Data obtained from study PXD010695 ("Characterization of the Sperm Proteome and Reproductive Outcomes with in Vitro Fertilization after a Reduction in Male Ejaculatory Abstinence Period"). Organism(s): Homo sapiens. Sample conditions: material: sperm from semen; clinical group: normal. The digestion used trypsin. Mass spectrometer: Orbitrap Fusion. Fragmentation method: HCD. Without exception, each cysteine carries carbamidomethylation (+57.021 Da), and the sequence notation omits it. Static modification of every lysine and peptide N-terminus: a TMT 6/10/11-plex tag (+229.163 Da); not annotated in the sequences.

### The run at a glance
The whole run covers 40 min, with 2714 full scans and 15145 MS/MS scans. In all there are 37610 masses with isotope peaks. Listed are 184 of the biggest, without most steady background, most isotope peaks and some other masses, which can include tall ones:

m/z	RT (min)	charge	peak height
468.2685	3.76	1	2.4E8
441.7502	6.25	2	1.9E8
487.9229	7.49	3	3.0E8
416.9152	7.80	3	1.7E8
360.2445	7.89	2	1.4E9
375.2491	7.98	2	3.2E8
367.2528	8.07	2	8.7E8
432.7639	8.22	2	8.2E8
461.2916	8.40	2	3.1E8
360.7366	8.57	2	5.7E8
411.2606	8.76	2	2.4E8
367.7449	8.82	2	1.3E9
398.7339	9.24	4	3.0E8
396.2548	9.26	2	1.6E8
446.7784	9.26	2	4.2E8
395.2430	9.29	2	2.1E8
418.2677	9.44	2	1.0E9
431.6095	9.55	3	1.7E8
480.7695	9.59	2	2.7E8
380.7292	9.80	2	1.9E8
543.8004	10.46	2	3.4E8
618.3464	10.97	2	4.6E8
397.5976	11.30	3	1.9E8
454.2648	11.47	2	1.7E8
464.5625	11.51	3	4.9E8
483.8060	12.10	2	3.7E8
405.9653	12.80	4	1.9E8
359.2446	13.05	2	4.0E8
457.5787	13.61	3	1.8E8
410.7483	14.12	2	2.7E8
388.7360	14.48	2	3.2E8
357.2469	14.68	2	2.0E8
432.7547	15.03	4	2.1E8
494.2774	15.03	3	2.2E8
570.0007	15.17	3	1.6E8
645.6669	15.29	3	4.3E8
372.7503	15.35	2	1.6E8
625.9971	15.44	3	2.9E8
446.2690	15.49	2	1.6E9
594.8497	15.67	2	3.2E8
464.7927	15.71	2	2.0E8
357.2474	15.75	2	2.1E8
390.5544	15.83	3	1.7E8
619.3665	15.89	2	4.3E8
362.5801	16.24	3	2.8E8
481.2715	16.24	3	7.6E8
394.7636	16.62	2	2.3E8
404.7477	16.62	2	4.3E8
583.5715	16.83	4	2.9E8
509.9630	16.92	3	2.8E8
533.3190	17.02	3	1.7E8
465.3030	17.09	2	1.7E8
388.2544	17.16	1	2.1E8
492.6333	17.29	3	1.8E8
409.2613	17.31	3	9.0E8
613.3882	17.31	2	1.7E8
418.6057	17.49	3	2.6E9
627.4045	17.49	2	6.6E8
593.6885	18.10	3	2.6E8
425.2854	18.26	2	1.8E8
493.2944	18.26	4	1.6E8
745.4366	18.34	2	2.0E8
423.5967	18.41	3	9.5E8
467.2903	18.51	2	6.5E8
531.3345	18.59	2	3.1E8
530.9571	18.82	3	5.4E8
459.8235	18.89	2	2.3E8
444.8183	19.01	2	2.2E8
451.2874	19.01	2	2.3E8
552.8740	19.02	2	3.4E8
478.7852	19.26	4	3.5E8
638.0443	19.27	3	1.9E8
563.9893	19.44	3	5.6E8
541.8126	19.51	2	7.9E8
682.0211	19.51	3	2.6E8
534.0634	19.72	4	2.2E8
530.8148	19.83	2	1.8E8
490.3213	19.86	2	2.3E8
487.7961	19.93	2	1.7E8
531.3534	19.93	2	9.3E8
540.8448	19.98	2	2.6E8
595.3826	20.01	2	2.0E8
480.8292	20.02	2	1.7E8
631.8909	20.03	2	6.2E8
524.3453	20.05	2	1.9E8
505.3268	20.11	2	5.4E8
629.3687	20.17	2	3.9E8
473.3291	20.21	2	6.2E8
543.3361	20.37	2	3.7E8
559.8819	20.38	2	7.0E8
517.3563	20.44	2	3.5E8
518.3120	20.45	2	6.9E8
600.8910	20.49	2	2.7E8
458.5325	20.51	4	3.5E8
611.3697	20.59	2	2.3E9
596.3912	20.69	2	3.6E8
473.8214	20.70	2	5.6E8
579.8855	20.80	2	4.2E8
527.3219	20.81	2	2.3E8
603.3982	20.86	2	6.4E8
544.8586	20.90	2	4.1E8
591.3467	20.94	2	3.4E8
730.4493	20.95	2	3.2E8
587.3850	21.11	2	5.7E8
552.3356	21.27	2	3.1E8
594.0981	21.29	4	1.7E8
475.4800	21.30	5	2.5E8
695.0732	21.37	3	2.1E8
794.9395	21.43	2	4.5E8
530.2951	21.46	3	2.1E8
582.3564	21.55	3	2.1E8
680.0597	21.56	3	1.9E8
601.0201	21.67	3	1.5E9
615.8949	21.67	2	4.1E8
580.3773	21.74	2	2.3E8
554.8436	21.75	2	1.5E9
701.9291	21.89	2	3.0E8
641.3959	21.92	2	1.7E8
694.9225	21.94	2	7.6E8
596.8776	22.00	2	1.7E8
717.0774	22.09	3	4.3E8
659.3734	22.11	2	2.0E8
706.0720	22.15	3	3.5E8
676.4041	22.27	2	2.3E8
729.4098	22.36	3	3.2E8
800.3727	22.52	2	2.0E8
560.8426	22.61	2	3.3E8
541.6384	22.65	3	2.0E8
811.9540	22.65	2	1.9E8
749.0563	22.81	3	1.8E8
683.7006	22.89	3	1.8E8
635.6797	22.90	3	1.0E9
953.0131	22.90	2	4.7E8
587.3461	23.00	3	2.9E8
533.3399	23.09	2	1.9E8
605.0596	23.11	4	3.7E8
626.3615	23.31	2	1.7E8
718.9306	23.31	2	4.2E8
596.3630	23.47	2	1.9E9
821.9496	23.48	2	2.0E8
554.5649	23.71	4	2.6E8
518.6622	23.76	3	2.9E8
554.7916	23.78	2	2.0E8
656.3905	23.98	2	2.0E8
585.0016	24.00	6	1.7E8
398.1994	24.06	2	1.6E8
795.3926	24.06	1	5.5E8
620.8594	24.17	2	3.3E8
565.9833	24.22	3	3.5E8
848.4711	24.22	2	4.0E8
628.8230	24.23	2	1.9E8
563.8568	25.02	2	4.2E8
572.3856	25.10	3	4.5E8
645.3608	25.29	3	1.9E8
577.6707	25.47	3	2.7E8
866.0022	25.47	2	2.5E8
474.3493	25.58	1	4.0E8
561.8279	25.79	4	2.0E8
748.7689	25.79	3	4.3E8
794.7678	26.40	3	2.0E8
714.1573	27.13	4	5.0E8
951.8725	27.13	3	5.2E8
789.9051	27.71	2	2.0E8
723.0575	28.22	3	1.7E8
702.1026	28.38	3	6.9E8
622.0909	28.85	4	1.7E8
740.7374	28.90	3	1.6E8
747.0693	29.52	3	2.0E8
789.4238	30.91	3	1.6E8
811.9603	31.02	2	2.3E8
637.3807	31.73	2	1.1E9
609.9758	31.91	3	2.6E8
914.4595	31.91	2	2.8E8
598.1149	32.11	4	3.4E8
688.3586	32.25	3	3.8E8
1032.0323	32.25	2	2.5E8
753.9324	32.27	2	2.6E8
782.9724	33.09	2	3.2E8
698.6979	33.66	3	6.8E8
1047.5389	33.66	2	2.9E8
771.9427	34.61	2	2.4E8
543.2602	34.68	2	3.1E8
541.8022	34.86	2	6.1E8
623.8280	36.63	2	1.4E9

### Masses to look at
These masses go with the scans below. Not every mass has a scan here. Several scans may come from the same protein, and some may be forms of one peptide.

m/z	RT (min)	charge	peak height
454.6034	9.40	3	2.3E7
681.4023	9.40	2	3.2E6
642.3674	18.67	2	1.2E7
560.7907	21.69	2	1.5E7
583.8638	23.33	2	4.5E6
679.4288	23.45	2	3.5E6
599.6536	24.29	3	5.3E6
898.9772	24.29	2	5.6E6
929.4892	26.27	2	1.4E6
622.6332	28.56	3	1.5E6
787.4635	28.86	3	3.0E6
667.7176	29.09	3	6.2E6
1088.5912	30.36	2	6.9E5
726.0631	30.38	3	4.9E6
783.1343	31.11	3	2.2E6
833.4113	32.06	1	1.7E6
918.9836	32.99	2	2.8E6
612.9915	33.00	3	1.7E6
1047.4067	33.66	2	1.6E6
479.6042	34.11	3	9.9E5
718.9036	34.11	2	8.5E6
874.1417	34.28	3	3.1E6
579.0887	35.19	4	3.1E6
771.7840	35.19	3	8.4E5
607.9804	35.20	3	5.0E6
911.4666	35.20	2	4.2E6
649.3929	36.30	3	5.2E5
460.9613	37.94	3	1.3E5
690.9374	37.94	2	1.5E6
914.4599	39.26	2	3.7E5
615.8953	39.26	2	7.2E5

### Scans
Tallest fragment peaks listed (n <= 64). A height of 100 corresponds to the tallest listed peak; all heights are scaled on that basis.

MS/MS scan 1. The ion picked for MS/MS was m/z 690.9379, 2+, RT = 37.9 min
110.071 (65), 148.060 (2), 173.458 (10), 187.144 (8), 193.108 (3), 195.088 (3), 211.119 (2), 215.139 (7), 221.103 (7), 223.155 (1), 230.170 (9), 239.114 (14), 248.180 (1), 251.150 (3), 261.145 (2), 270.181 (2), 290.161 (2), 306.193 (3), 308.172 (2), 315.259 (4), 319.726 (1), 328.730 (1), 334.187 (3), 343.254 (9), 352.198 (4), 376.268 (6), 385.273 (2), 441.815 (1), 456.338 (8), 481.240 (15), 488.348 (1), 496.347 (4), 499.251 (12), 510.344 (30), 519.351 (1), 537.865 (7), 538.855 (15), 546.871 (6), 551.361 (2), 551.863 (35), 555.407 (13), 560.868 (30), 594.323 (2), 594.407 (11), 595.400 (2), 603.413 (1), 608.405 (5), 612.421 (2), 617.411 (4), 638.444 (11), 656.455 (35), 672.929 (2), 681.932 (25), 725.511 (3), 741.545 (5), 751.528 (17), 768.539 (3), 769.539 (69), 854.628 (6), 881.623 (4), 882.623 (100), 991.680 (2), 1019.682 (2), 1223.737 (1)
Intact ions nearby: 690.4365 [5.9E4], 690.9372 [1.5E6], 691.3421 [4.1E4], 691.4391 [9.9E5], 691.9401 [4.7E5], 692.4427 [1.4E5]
Leading candidate: ILVTLLHTLE
P(correct): 99%
Could also be: -
Protein: Acetyl-CoA acetyltransferase, cytosolic (ACAT2, Q9BWD1)
Fragment assignments:
ion	m/z
y1	148.060
y2	261.145
y4	499.251
b1	343.254
b2	456.338
b3	555.407
b4	656.455
b5	769.539
b6	882.623
b7	1019.682
b7 2+	510.344
b8 2+	560.868
b9 2+	617.411
y4-H2O	481.240
y5-H2O	594.323
b4-H2O	638.444
b5-H2O	751.528
b8-H2O 2+	551.863
b9-H2O 2+	608.405
a1	315.259
a5	741.545
a6	854.628
parent-H2O 2+	681.932
int(TL-CO)	187.144
int(HT-CO)	211.119
int(TL)	215.139
int(HT-H2O)	221.103
int(LH-CO)	223.155
int(HT)	239.114
int(LH)	251.150
int(LHT-H2O)	334.187
int(LHT)	352.198
immonium H	110.071
whole tag	230.170

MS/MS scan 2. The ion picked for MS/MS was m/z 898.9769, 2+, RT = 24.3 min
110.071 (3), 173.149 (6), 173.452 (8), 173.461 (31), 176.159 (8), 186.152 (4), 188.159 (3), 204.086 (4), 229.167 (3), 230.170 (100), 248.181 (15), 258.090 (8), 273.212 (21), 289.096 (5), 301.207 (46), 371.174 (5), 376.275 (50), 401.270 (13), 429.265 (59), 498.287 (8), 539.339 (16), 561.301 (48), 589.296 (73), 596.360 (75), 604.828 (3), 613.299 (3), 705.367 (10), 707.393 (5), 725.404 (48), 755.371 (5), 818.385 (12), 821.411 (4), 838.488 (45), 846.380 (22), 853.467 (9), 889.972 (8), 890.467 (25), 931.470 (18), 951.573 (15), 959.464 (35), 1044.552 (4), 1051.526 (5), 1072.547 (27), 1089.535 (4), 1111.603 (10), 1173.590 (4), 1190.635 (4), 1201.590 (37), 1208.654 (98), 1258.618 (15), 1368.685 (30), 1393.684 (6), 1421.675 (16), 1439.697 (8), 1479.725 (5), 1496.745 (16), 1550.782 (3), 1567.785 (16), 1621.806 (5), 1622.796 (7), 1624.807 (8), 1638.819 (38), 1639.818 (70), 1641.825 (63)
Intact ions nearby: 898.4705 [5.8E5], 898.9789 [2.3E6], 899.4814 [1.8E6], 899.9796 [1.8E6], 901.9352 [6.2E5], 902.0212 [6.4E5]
Leading candidate: AQCPCILEGYK
P(correct): 99%
Could also be: -
Protein: Mucin-6 (MUC6, Q6W4X9)
Fragment assignments:
ion	m/z
y1	376.275
y2	539.339
y3	596.360
y4	725.404
y5	838.488
y6	951.573
y7	1111.603
y8	1208.654
y8 2+	604.828
y9	1368.685
y10	1496.745
b1	301.207
b2	429.265
b3	589.296
b5	846.380
b6	959.464
b7	1072.547
b8	1201.590
b9	1258.618
b10	1421.675
y4-H2O	707.393
y8-H2O	1190.635
y10-NH3	1479.725
a1	273.212
a2	401.270
a3	561.301
a5	818.385
a6	931.470
a7	1044.552
a8	1173.590
a10	1393.684
parent-H2O 2+	889.972
parent-NH3 2+	890.467
int(CP)	258.090
int(QC)	289.096
int(PCI)	371.174
int(PCILE)	613.299
whole tag	230.170

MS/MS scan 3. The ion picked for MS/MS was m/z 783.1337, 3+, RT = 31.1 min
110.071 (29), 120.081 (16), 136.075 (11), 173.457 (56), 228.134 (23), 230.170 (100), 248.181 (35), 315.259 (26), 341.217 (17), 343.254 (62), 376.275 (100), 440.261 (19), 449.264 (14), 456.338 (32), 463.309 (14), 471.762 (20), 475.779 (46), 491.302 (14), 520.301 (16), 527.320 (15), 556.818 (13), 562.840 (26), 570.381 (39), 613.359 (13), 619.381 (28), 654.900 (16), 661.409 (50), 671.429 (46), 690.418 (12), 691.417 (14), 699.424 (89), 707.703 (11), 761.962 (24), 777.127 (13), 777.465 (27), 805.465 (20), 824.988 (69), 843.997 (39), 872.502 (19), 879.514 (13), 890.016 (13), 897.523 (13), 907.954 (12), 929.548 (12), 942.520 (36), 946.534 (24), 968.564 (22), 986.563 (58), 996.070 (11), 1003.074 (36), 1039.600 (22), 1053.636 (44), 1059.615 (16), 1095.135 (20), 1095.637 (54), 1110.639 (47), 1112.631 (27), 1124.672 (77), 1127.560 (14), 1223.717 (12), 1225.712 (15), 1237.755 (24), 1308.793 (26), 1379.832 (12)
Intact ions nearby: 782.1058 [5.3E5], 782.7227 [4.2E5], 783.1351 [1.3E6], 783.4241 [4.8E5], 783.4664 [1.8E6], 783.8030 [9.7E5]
Leading candidate: LAGEVARSPLKEFDK
P(correct): 80%
Could also be: -
Protein: Membrane protein MLC1 (MLC1, Q15049), if the peptide is right
Fragment assignments:
ion	m/z
y1	376.275
y2	491.302
y5	1124.672
y5 2+	562.840
y6	1237.755
y6 2+	619.381
y10 2+	824.988
y14 2+	1003.074
b1	343.254
b5	699.424
b9	1110.639
b14 2+	986.563
a1	315.259
a5	671.429
parent-H2O 3+	777.127
parent-NH3 3+	777.465
immonium F	120.081
whole tag	230.170

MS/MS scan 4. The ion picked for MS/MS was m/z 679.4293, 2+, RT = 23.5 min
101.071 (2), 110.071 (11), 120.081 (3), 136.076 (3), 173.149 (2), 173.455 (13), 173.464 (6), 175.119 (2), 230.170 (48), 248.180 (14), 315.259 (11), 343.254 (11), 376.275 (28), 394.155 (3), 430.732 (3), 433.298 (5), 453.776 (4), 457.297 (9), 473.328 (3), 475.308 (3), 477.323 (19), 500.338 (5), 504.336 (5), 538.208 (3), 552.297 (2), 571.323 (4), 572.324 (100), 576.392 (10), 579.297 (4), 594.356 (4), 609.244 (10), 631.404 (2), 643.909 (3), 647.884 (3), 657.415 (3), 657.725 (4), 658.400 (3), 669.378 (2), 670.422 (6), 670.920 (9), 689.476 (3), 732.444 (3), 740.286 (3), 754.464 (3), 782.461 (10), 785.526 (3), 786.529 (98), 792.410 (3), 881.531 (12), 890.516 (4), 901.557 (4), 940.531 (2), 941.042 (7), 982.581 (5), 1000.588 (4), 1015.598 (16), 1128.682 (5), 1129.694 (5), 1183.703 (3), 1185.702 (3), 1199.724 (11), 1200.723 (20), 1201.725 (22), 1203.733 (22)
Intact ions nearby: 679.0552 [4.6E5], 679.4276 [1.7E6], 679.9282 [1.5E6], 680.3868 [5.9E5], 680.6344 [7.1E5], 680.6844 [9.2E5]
Leading candidate: INDPLVTK
P(correct): 99%
Could also be: -
Protein: BTB/POZ domain-containing protein 16 (BTBD16, Q32M84)
Fragment assignments:
ion	m/z
y1	376.275
y2	477.323
y3	576.392
y4	689.476
y5	786.529
y6	901.557
y7	1015.598
b1	343.254
b2	457.297
b3	572.324
b4	669.378
b5	782.461
b6	881.531
b7	982.581
a1	315.259
a5	754.464
parent-H2O 2+	670.422
parent-NH3 2+	670.920
whole tag	230.170

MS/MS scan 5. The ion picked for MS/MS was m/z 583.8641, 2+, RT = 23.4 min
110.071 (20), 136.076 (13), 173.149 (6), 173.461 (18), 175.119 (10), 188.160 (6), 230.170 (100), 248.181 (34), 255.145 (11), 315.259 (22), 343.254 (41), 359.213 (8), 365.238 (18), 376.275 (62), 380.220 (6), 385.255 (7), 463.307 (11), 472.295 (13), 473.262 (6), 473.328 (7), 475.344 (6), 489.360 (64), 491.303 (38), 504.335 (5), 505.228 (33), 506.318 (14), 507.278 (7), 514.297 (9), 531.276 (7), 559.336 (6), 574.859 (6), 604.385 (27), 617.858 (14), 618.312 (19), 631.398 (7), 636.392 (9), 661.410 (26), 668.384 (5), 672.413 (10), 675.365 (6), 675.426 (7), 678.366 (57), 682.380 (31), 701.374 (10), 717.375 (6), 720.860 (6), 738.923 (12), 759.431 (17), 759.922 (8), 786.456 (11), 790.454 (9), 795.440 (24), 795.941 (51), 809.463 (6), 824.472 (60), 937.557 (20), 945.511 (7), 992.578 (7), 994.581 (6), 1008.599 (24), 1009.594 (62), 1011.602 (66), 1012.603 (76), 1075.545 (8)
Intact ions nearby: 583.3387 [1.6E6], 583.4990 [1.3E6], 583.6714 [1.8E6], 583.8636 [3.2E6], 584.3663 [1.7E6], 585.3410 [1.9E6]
Leading candidate: no reliable match

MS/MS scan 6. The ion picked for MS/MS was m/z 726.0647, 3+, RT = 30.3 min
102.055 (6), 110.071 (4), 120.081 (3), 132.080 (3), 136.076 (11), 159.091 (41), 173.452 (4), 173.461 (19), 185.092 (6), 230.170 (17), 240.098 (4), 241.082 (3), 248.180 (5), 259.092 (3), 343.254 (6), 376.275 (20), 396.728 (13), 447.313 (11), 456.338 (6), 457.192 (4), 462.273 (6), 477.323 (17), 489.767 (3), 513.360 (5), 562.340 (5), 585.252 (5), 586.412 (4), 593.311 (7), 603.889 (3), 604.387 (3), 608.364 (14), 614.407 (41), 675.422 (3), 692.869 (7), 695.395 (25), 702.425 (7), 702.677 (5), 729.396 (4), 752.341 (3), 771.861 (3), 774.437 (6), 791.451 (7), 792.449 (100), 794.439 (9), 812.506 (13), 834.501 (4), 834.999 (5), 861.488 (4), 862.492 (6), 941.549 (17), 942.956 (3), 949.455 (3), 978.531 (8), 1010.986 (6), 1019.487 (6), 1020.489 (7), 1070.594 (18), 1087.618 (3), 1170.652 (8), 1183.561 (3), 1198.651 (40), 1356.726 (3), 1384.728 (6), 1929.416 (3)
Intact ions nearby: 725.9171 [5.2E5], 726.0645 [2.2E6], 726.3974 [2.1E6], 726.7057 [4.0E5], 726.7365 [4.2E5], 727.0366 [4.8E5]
Leading candidate: LLGTPTEEQWPSMTK
P(correct): 99%
Could also be: -
Protein: Cyclin-dependent kinase 5 (CDK5, Q00535)
Fragment assignments:
ion	m/z
y1	376.275
y2	477.323
y3	608.364
y4	695.395
y5	792.449
y5 2+	396.728
y6	978.531
y6 2+	489.767
b1	343.254
b2	456.338
b3	513.360
b4	614.407
b6	812.506
b7	941.549
b8	1070.594
b9	1198.651
b10	1384.728
y5-H2O	774.437
a4	586.412
a9	1170.652
a10	1356.726
int(PS)	185.092
int(EE-H2O)	241.082
int(EE)	259.092
int(PTEE)	457.192
int(PTEEQ)	585.252
immonium E	102.055
immonium W	159.091
whole tag	230.170

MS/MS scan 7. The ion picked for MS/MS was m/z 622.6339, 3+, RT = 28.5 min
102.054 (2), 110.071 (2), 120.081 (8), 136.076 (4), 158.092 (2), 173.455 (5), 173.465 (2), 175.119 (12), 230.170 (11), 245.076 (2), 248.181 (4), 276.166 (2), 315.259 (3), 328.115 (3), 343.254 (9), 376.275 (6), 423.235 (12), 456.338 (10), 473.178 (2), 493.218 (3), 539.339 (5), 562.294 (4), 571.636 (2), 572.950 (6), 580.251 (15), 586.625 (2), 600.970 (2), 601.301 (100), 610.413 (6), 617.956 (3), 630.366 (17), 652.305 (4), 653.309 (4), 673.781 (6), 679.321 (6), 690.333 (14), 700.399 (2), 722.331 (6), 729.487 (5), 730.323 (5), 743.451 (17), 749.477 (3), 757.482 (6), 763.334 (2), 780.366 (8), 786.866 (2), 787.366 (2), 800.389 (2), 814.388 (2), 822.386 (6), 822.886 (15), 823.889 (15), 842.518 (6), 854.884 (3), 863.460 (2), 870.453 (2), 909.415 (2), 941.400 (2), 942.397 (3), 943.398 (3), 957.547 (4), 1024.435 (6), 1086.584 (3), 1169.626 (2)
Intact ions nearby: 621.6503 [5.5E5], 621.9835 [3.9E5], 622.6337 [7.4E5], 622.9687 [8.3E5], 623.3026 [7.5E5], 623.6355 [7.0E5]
Leading candidate: IIPGFM[+15.9949]CQGGDFTR with a sodium ion in place of a proton (+21.982 Da); the site is not settled
P(correct): 90%
Could also be: -
Protein: Peptidyl-prolyl cis-trans isomerase A (PPIA, P62937) (or a close relative)
Fragment assignments:
ion	m/z
y1	175.119
y2	276.166
y3	423.235
b1	343.254
b2	456.338
b4	610.413
b5	757.482
y1-NH3	158.092
y8-NH3 2+	473.178
a1	315.259
a5	729.487
parent-CH4SO 3+	601.301
immonium F	120.081
whole tag	230.170

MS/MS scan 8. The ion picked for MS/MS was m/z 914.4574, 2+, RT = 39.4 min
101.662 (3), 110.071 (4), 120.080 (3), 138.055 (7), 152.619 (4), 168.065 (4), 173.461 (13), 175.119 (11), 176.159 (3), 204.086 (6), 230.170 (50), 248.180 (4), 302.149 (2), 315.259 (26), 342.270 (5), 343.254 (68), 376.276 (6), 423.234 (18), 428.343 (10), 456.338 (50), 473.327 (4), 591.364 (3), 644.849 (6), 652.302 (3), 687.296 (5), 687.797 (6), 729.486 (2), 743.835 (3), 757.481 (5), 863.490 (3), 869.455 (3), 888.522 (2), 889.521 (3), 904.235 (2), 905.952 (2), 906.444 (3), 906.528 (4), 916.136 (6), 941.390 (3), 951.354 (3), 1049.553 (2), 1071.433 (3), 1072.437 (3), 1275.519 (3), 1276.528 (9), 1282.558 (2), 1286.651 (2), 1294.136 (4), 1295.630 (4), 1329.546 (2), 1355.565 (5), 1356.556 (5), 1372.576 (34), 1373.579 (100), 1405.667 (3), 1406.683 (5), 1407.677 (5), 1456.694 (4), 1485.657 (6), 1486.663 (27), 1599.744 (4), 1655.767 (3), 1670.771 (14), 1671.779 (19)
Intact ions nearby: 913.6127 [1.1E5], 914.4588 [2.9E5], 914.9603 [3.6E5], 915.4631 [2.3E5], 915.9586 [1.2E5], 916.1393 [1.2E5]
Compared with scan 7, this peptide measures about 37.98 Da lighter. Shared peaks include scan 7's b1, b2, b5, y1 and y3.
Leading candidate: IIPGFMCQGGDFTR
P(correct): 99%
Could also be: -
Protein: Peptidyl-prolyl cis-trans isomerase A (PPIA, P62937) (or a close relative)
Fragment assignments:
ion	m/z
y1	175.119
y3	423.234
y6	652.302
y9	1071.433
y11	1275.519
y12	1372.576
y13	1485.657
b1	343.254
b2	456.338
b5	757.481
b6	888.522
b11	1405.667
a1	315.259
a2	428.343
a5	729.486
int(PGF)	302.149
immonium F	120.080
whole tag	230.170
b6 isotope	889.521
y9 isotope	1072.437

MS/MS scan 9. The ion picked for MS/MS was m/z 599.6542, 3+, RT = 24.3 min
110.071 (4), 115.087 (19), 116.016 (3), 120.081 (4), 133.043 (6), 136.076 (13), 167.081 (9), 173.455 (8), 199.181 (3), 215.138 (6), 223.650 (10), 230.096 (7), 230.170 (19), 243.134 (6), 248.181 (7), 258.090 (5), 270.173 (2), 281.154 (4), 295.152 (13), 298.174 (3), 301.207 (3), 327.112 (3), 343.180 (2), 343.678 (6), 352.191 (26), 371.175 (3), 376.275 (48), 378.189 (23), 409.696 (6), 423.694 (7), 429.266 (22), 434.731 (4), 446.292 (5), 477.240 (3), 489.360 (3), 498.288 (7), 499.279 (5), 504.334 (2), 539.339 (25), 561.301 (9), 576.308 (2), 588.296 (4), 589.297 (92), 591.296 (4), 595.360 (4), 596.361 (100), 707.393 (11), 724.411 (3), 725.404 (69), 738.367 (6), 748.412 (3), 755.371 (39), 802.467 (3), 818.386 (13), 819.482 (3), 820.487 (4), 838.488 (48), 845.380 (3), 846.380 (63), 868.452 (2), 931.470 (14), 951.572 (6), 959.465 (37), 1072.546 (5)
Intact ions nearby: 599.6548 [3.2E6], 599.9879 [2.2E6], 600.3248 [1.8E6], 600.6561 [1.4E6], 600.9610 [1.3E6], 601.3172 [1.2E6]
The same neutral mass as scan 2, in a different charge state and at about the same time. The peaks in common include scan 2's b6, b7, y1, y2, y3, y4, y5 and y6.
Leading candidate: AQCPCILEGYK
P(correct): 99%
Could also be: -
Protein: Mucin-6 (MUC6, Q6W4X9)
Fragment assignments:
ion	m/z
y1	376.275
y2	539.339
y2 2+	270.173
y3	596.361
y4	725.404
y5	838.488
y6	951.572
b1	301.207
b2	429.266
b3	589.297
b5	846.380
b6	959.465
b7	1072.546
y4-H2O	707.393
a3	561.301
a5	818.386
a6	931.470
int(LE-CO)	215.138
int(CP-CO)	230.096
int(LE)	243.134
int(CP)	258.090
int(PCI)	371.175
immonium C(cam)	133.043
immonium Y	136.076
whole tag	230.170

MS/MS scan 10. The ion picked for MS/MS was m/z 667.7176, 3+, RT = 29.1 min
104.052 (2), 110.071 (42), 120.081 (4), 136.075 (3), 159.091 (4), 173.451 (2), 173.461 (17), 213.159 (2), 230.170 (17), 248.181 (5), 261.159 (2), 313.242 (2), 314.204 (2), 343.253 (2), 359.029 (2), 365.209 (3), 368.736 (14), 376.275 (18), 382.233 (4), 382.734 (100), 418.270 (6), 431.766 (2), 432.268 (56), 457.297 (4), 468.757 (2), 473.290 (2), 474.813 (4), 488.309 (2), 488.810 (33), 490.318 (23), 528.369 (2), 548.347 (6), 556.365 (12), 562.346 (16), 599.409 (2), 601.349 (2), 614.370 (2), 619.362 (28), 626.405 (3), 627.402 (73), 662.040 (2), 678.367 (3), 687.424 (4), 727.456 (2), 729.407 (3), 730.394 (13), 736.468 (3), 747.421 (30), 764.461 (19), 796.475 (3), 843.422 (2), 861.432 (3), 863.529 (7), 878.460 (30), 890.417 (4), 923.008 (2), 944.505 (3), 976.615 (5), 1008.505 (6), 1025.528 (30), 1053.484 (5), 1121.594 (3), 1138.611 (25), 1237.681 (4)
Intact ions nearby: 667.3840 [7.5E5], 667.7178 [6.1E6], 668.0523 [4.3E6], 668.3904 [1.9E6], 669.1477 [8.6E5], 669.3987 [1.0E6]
Leading candidate: LNVAHVLFMQENK
P(correct): 99%
Could also be: -
Protein: Intraflagellar transport protein 70A (IFT70A, Q86WT1) (or a close relative)
Fragment assignments:
ion	m/z
y1	376.275
y2	490.318
y3	619.362
y4	747.421
y5	878.460
y6	1025.528
y7	1138.611
y8	1237.681
b1	343.253
b2	457.297
b3	556.365
b4	627.402
b5	764.461
b5 2+	382.734
b6	863.529
b6 2+	432.268
b7	976.615
b7 2+	488.810
b8 2+	562.346
y2-NH3	473.290
y3-H2O	601.349
y4-H2O	729.407
y4-NH3	730.394
y4-H2O 2+	365.209
y5-NH3	861.432
y6-NH3	1008.505
y7-NH3	1121.594
a3	528.369
a4	599.409
a5	736.468
parent-NH3 3+	662.040
int(VL)	213.159
int(LF)	261.159
immonium M	104.052
immonium H	110.071
immonium F	120.081
whole tag	230.170

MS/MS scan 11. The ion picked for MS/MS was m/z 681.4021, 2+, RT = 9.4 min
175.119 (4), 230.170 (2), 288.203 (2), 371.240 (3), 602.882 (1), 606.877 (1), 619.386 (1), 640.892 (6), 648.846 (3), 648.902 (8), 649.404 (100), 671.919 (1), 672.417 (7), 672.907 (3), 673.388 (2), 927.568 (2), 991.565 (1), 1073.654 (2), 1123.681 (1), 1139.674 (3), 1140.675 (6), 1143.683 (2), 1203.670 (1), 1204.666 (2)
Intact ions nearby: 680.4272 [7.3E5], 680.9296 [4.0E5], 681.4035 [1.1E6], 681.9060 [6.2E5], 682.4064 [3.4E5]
Leading candidate: M[+15.9949]KQEPVR
P(correct): 90%
Could also be: -
Protein: Rho-related GTP-binding protein RhoC (RHOC, P08134) (or a close relative)
Fragment assignments:
ion	m/z
y1	175.119
y3	371.240
b4	991.565
b4-CH4SO	927.568
b6-CH4SO	1123.681
parent-CH4SO 2+	649.404
whole tag	230.170

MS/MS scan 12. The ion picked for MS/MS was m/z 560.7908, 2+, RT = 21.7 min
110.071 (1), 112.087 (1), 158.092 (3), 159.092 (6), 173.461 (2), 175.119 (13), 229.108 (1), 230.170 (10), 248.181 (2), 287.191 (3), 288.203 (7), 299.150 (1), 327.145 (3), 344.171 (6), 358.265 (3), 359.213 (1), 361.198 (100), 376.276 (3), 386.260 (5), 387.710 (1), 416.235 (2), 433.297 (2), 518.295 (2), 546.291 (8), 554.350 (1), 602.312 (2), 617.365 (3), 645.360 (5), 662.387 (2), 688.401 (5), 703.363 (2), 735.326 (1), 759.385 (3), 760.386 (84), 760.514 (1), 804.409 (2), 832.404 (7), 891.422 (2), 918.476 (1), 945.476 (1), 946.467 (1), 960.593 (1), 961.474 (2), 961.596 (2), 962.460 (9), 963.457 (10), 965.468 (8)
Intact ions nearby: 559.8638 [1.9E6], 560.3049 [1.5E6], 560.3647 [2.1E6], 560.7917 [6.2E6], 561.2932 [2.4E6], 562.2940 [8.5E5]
Leading candidate: GVCVDWR
P(correct): 99%
Could also be: -
Protein: Mucin-6 (MUC6, Q6W4X9) (or a close relative)
Fragment assignments:
ion	m/z
y1	175.119
y2	361.198
y5	735.326
b1	287.191
b2	386.260
b3	546.291
b4	645.360
b5	760.386
b6	946.467
y1-NH3	158.092
y2-NH3	344.171
a2	358.265
a3	518.295
a4	617.365
a6	918.476
immonium R-NH3	112.087
immonium W	159.092
whole tag	230.170

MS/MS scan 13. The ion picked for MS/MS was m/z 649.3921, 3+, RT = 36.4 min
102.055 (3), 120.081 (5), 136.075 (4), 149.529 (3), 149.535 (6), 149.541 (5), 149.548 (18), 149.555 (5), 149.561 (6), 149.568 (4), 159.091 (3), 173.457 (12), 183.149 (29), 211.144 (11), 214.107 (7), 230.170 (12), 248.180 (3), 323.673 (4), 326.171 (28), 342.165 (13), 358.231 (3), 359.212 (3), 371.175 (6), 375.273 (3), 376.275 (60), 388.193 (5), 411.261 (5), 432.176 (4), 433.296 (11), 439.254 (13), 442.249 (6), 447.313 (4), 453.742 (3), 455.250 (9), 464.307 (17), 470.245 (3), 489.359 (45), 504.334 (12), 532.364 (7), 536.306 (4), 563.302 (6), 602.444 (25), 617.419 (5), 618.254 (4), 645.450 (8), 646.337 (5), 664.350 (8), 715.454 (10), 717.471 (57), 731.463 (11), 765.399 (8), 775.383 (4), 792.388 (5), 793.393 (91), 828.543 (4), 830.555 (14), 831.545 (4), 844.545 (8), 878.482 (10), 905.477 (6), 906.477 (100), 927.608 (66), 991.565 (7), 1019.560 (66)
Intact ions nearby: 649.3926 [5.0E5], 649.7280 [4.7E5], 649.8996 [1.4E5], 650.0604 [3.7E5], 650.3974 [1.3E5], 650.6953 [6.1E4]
Leading candidate: EGFTELLPIDLIK
P(correct): 99%
Could also be: -
Protein: E3 ubiquitin-protein ligase NEDD4-like (NEDD4L, Q96PU5)
Fragment assignments:
ion	m/z
y1	376.275
y2	489.359
y3	602.444
y4	717.471
y5	830.555
y6	927.608
y6 2+	464.307
b1	359.212
b3	563.302
b4	664.350
b5	793.393
b6	906.477
b7	1019.560
b4-H2O	646.337
b5-H2O	775.383
a5	765.399
a6	878.482
a7	991.565
int(LP-CO)	183.149
int(LP)	211.144
int(PID)	326.171
int(LPID)	439.254
immonium E	102.055
immonium F	120.081
whole tag	230.170

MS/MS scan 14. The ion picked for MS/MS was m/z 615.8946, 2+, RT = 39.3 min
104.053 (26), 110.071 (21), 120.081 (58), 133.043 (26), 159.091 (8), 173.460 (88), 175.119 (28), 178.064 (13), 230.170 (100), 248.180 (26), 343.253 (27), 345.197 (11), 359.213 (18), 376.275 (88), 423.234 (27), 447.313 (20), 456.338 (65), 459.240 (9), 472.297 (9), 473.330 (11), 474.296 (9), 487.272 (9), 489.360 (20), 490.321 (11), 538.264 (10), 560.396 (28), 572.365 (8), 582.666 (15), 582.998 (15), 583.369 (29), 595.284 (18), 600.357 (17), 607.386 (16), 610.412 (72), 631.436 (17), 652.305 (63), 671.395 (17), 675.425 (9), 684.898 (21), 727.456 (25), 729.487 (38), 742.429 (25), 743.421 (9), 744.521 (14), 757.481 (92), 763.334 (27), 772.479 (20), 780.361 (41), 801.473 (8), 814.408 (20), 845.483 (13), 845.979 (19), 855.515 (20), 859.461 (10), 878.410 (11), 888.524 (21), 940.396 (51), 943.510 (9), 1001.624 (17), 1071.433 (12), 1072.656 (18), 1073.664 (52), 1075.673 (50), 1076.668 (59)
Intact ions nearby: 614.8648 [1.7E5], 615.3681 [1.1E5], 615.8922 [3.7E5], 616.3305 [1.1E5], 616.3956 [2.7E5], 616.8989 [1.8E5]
Leading candidate: EQLAALK
P(correct): 99%
Could also be: -
Protein: ATPase inhibitor, mitochondrial (ATP5IF1, Q9UII2)
Fragment assignments:
ion	m/z
y1	376.275
y2	489.360
y3	560.396
y4	631.436
y5	744.521
b1	359.213
b2	487.272
b3	600.357
b4	671.395
b5	742.429
b6	855.515
a3	572.365
parent-NH3 2+	607.386
whole tag	230.170

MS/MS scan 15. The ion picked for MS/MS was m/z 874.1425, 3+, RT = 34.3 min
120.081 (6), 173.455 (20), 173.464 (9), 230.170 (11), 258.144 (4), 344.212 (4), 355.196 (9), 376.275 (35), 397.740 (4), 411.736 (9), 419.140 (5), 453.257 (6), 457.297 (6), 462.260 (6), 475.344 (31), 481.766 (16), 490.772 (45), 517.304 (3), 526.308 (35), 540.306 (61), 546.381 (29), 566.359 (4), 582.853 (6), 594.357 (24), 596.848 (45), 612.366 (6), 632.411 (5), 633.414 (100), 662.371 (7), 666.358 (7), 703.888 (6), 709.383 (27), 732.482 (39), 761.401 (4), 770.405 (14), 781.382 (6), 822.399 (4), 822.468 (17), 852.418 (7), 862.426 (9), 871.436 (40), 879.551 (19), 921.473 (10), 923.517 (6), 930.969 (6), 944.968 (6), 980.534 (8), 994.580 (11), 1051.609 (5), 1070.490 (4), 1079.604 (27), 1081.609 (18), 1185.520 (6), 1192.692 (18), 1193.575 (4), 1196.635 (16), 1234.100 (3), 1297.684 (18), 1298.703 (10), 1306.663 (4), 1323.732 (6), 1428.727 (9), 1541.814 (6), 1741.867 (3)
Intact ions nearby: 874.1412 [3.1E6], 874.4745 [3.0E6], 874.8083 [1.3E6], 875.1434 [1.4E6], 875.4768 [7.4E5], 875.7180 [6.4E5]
Leading candidate: unknown

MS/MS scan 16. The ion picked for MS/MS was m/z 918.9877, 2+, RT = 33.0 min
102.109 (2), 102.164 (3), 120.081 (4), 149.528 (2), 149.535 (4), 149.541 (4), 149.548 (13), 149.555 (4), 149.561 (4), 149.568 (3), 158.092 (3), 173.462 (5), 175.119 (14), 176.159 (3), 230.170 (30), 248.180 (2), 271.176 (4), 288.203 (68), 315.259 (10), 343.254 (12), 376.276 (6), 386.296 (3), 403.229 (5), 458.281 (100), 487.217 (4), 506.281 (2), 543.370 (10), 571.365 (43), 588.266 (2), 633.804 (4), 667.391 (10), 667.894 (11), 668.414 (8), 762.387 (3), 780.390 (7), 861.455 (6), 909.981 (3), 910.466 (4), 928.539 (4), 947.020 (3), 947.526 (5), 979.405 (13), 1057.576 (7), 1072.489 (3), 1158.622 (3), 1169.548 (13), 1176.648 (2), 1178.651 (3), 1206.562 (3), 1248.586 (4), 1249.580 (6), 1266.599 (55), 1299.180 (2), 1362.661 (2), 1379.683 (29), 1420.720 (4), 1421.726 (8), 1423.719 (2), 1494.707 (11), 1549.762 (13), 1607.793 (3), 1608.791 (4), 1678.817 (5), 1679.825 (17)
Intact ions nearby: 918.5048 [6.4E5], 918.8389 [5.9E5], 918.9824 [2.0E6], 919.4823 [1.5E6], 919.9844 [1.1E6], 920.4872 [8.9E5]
Leading candidate: LDLPPYETFEDLR
P(correct): 99%
Could also be: -
Protein: E3 ubiquitin-protein ligase NEDD4-like (NEDD4L, Q96PU5)
Fragment assignments:
ion	m/z
y1	175.119
y2	288.203
y3	403.229
y6	780.390
y8	1072.489
y9	1169.548
y10	1266.599
y10 2+	633.804
y11	1379.683
y12	1494.707
b1	343.254
b2	458.281
b3	571.365
b4	668.414
b6	928.539
b7	1057.576
b8	1158.622
b11	1549.762
y1-NH3	158.092
y2-NH3	271.176
y10-H2O	1248.586
y10-NH3	1249.580
y11-NH3	1362.661
a1	315.259
a3	543.370
parent-H2O 2+	909.981
parent-NH3 2+	910.466
int(PPYE)	487.217
int(PPYET)	588.266
immonium F	120.081
whole tag	230.170

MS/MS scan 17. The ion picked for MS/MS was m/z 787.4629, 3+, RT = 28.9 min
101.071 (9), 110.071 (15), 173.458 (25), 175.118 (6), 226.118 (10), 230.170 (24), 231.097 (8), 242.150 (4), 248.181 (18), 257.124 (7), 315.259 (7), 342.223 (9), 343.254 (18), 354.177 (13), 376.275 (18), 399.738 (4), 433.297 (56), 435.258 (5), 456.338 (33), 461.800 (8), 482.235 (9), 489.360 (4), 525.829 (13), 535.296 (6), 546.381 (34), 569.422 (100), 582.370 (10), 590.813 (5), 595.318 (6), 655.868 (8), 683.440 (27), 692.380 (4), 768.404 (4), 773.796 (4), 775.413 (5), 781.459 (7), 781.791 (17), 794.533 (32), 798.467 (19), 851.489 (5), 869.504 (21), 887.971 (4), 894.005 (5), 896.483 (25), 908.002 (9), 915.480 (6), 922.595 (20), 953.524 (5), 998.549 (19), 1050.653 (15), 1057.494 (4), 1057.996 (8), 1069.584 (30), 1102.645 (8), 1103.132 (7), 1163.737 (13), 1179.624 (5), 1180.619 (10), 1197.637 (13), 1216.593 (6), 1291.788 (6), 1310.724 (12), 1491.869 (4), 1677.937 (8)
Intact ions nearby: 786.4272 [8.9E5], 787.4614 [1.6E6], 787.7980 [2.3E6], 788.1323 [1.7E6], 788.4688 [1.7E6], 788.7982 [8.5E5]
Leading candidate: LLLPQQQLQAEADHLGK
P(correct): 99%
Could also be: -
Protein: Golgin subfamily A member 6-like protein 1 (GOLGA6L1, Q8N7Z2) (or a close relative)
Fragment assignments:
ion	m/z
y1	376.275
y2	433.297
y3	546.381
y4	683.440
y4 2+	342.223
y5	798.467
y5 2+	399.738
y6	869.504
y6 2+	435.258
y7	998.549
y8	1069.584
y8 2+	535.296
y9	1197.637
y10	1310.724
y10 2+	655.868
y14 2+	896.483
b1	343.254
b2	456.338
b3	569.422
b5	794.533
b6	922.595
b7	1050.653
b8	1163.737
b9	1291.788
b11	1491.869
b13	1677.937
b14 2+	908.002
y6-H2O	851.489
y9-H2O	1179.624
y9-NH3	1180.619
y9-NH3 2+	590.813
y12-NH3 2+	775.413
y14-NH3 2+	887.971
a1	315.259
parent-H2O 3+	781.459
parent-NH3 3+	781.791
int(PQ)	226.118
int(QL)	242.150
int(QQ)	257.124
int(PQQ)	354.177
int(PQQQ)	482.235
int(PQQQL)	595.318
immonium Q	101.071
immonium H	110.071
whole tag	230.170

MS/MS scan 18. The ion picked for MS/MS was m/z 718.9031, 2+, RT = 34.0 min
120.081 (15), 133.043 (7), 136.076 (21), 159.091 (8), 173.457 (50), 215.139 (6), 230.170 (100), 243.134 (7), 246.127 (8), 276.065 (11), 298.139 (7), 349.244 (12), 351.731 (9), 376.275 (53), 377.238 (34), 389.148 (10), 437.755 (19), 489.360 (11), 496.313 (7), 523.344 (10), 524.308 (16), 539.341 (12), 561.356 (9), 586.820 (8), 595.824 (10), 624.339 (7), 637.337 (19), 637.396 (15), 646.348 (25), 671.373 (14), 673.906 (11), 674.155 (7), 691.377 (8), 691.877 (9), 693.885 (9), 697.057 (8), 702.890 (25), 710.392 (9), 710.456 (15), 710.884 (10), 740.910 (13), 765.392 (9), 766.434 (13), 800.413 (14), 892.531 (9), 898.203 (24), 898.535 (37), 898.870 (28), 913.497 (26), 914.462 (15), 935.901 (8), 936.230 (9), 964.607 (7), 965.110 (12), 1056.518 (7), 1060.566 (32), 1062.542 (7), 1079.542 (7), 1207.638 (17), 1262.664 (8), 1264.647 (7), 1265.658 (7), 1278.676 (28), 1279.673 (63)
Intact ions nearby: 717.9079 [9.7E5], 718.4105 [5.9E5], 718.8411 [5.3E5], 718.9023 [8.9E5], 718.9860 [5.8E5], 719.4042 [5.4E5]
Leading candidate: FFFENFK
P(correct): 99%
Could also be: -
Protein: BTB/POZ domain-containing protein 16 (BTBD16, Q32M84)
Fragment assignments:
ion	m/z
y1	376.275
y2	523.344
y4	766.434
y5	913.497
y6	1060.566
b1	377.238
b2	524.308
b3	671.373
b4	800.413
b5	914.462
a1	349.244
a2	496.313
parent-NH3 2+	710.392
immonium F	120.081
whole tag	230.170

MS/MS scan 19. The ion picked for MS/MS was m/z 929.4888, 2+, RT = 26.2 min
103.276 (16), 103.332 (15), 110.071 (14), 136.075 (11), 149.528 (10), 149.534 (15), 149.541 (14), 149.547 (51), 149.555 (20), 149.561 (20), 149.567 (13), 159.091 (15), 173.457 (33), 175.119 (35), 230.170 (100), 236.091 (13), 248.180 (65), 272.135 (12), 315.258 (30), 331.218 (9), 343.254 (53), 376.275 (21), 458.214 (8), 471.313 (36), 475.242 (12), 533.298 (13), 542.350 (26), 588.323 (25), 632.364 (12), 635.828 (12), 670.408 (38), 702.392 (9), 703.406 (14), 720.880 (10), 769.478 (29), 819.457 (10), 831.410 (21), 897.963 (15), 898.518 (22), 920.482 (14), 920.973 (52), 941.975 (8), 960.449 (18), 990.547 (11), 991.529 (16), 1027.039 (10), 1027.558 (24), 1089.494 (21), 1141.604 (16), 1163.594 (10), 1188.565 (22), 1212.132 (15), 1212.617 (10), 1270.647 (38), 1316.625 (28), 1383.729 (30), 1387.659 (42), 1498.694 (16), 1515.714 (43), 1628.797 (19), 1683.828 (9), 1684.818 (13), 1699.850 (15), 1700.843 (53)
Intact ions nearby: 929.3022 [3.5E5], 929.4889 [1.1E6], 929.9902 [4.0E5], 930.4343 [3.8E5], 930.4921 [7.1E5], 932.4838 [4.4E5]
Leading candidate: LQAQVEENELWNR
P(correct): 99%
Could also be: -
Protein: Golgin subfamily A member 6-like protein 1 (GOLGA6L1, Q8N7Z2) (or a close relative)
Fragment assignments:
ion	m/z
y1	175.119
y3	475.242
y4	588.323
y6	831.410
y7	960.449
y8	1089.494
y9	1188.565
y10	1316.625
y11	1387.659
y12	1515.714
b1	343.254
b2	471.313
b3	542.350
b4	670.408
b5	769.478
b6	898.518
b7	1027.558
b8	1141.604
b9	1270.647
b10	1383.729
y2-NH3	272.135
y3-NH3	458.214
y12-NH3	1498.694
a1	315.258
parent-H2O 2+	920.482
parent-NH3 2+	920.973
immonium W	159.091
whole tag	230.170

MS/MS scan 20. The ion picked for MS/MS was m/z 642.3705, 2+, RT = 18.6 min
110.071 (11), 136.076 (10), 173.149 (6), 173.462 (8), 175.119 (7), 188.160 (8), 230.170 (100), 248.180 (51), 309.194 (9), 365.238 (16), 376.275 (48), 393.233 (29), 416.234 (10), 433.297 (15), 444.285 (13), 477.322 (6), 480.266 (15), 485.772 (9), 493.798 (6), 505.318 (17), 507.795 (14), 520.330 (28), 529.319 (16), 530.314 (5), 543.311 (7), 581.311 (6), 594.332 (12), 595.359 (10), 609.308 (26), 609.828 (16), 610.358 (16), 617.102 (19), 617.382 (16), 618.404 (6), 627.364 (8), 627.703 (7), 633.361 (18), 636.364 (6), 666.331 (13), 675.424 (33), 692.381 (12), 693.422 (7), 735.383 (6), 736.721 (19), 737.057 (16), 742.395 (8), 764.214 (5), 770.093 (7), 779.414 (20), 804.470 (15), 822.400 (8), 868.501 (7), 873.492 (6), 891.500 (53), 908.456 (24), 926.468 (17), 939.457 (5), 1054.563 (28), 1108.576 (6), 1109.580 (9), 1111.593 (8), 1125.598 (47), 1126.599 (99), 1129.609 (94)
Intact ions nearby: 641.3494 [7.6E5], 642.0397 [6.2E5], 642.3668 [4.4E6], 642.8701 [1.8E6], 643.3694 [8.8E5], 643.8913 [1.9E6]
Leading candidate: YSEGLEK
P(correct): 90%
Could also be: -
Protein: Tetratricopeptide repeat protein 12 (TTC12, Q9H892)
Fragment assignments:
ion	m/z
y1	376.275
y2	505.318
y3	618.404
y4	675.424
y5	804.470
y6	891.500
b1	393.233
b2	480.266
b3	609.308
b4	666.331
b5	779.414
b6	908.456
y6-H2O	873.492
a1	365.238
a3	581.311
parent-H2O 2+	633.361
immonium Y	136.076
whole tag	230.170

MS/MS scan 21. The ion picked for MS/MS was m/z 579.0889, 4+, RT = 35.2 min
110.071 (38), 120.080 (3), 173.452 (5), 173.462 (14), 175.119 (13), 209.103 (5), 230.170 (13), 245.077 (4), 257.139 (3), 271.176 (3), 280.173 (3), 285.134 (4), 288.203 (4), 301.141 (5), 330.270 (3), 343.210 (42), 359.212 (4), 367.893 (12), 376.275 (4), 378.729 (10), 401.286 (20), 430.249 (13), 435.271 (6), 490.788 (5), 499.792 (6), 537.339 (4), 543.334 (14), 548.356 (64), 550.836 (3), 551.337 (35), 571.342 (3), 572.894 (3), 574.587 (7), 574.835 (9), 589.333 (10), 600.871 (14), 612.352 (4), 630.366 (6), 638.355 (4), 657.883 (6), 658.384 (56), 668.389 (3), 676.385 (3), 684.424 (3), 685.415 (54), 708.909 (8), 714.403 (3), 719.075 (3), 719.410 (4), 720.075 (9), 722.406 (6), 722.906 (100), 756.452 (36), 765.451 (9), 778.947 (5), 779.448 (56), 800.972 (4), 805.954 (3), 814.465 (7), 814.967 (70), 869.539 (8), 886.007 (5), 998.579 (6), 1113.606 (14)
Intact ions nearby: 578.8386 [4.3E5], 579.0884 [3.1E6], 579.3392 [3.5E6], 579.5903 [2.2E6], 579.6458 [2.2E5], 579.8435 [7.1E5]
Leading candidate: EALSNKVDELAHFLLR
P(correct): 99%
Could also be: -
Protein: Melanoma-associated antigen 4 (MAGEA4, P43358)
Fragment assignments:
ion	m/z
y1	175.119
y2	288.203
y3	401.286
y4	548.356
y5	685.415
y5 2+	343.210
y6	756.452
y6 2+	378.729
y7	869.539
y7 2+	435.271
y8	998.579
y8 2+	499.792
y9	1113.606
y13 2+	886.007
b1	359.212
b2	430.249
b3	543.334
b4	630.366
b6 2+	551.337
b7 2+	600.871
b8 2+	658.384
b9 2+	722.906
b10 2+	779.448
b11 2+	814.967
b12 3+	589.333
b13 3+	638.355
y2-NH3	271.176
y5-NH3	668.389
y8-H2O 2+	490.788
b4-H2O	612.352
b11-H2O 2+	805.954
parent-H2O 4+	574.587
parent-NH3 4+	574.835
int(AH)	209.103
int(DE)	245.077
int(HF-CO)	257.139
int(HF)	285.134
immonium H	110.071
immonium F	120.080
whole tag	230.170

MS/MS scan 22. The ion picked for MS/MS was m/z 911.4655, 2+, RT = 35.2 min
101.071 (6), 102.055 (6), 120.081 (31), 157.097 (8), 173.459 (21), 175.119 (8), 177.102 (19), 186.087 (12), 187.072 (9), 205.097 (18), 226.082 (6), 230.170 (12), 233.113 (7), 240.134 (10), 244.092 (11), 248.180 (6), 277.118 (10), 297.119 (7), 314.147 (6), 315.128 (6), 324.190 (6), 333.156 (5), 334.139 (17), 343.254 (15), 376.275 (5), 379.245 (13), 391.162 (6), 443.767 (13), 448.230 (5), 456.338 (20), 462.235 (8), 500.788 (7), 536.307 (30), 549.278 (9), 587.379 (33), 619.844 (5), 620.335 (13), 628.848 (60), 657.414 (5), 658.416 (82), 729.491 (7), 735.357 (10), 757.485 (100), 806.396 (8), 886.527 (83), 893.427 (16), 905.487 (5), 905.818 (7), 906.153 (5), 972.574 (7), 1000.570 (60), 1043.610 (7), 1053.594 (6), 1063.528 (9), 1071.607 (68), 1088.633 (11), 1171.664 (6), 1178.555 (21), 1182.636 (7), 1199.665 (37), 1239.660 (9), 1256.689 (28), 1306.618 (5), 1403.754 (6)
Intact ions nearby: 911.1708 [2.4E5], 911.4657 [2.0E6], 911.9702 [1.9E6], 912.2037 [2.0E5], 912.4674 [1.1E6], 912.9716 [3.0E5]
Leading candidate: LLMAVENAQGFEGVD
P(correct): 99%
Could also be: -
Protein: E3 ubiquitin-protein ligase NEDD4-like (NEDD4L, Q96PU5)
Fragment assignments:
ion	m/z
y2	233.113
b1	343.254
b2	456.338
b3	587.379
b4	658.416
b5	757.485
b6	886.527
b7	1000.570
b8	1071.607
b9	1199.665
b10	1256.689
b11	1403.754
b8-H2O	1053.594
b9-NH3	1182.636
b10-NH3	1239.660
a5	729.491
a7	972.574
a8	1043.610
a9	1171.664
int(GV)	157.097
int(GF-CO)	177.102
int(NA)	186.087
int(EG)	187.072
int(GF)	205.097
int(EN-H2O)	226.082
int(EN)	244.092
int(FE)	277.118
int(ENA-H2O)	297.119
int(NAQ)	314.147
int(ENA)	315.128
int(QGF)	333.156
int(GFE)	334.139
int(GFEG)	391.162
immonium Q	101.071
immonium E	102.055
immonium F	120.081
whole tag	230.170

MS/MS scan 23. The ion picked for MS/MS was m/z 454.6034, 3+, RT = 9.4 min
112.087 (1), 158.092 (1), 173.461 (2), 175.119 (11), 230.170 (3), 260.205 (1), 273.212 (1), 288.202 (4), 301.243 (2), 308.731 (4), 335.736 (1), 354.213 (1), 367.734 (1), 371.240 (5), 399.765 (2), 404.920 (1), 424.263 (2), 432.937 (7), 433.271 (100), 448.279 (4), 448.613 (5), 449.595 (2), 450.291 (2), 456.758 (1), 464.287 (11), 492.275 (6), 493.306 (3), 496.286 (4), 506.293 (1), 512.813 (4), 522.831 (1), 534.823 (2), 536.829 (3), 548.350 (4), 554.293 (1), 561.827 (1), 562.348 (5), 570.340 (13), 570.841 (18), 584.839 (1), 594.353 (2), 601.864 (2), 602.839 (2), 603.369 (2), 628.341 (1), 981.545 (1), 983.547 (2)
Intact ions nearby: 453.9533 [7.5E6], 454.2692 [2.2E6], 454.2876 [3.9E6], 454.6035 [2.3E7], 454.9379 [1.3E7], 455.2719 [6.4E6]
Leading candidate: M[+15.9949]KQEPVR
P(correct): 90%
Could also be: -
Protein: Rho-related GTP-binding protein RhoC (RHOC, P08134) (or a close relative)
Fragment assignments:
ion	m/z
y1	175.119
y3	371.240
y5	628.341
y6 2+	493.306
b2 2+	367.734
b4 2+	496.286
y1-NH3	158.092
y3-NH3	354.213
parent-CH4SO 3+	433.271
immonium R-NH3	112.087
whole tag	230.170

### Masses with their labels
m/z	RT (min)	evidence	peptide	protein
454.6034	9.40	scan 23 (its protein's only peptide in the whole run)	M[+15.9949]KQEPVR	RHOC (or a close relative) (rests on one peptide)
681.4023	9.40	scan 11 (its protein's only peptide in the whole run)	M[+15.9949]KQEPVR	RHOC (or a close relative) (rests on one peptide)
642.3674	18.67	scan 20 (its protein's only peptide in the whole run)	YSEGLEK	TTC12 (rests on one peptide)
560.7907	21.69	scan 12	GVCVDWR	MUC6 (or a close relative)
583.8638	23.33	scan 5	not assigned	-
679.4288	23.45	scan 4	INDPLVTK	BTBD16
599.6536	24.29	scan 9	AQCPCILEGYK	MUC6
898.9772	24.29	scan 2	AQCPCILEGYK	MUC6
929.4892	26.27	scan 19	LQAQVEENELWNR	GOLGA6L1 (or a close relative)
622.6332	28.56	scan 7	IIPGFM[+15.9949]CQGGDFTR + a sodium ion in place of a proton (+21.982 Da) (site open)	PPIA (or a close relative)
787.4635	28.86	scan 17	LLLPQQQLQAEADHLGK	GOLGA6L1 (or a close relative)
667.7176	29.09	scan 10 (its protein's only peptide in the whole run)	LNVAHVLFMQENK	IFT70A (or a close relative) (rests on one peptide)
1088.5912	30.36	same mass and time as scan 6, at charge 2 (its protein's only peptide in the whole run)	LLGTPTEEQWPSMTK	CDK5 (rests on one peptide)
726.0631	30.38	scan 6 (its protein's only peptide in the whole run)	LLGTPTEEQWPSMTK	CDK5 (rests on one peptide)
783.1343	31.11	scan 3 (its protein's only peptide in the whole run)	LAGEVARSPLKEFDK (uncertain)	MLC1, if the peptide is right (rests on one peptide)
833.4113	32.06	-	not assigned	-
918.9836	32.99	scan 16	LDLPPYETFEDLR	NEDD4L
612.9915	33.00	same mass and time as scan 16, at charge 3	LDLPPYETFEDLR	NEDD4L
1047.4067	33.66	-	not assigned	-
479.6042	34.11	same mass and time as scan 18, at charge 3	FFFENFK	BTBD16
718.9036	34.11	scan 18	FFFENFK	BTBD16
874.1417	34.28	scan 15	not assigned	-
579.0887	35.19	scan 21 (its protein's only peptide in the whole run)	EALSNKVDELAHFLLR	MAGEA4 (rests on one peptide)
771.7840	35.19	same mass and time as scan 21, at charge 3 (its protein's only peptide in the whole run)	EALSNKVDELAHFLLR	MAGEA4 (rests on one peptide)
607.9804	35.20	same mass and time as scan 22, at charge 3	LLMAVENAQGFEGVD	NEDD4L
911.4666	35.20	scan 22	LLMAVENAQGFEGVD	NEDD4L
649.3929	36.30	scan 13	EGFTELLPIDLIK	NEDD4L
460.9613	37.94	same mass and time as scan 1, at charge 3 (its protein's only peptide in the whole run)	ILVTLLHTLE	ACAT2 (rests on one peptide)
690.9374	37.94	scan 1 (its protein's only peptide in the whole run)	ILVTLLHTLE	ACAT2 (rests on one peptide)
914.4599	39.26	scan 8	IIPGFMCQGGDFTR	PPIA (or a close relative)
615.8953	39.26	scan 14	EQLAALK	ATP5IF1

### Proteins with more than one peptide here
- Scans 2, 9 and 12: 2 peptides of Mucin-6 (MUC6, Q6W4X9). These scans cover residues 719-729 and 1116-1122 of its 2439 residues. 1 of the peptides could also come from a close relative.
- Scans 4 and 18: 2 peptides of BTB/POZ domain-containing protein 16 (BTBD16, Q32M84). These scans cover residues 65-71 and 150-157 of its 506 residues.
- Scans 13, 16 and 22: 3 peptides of E3 ubiquitin-protein ligase NEDD4-like (NEDD4L, Q96PU5). These scans cover residues 829-841, 946-958 and 961-975 of its 975 residues.
- Scans 17 and 19: 2 peptides of Golgin subfamily A member 6-like protein 1 (GOLGA6L1, Q8N7Z2). These scans cover residues 256-272 and 281-293 of its 668 residues. Each could also come from a close relative.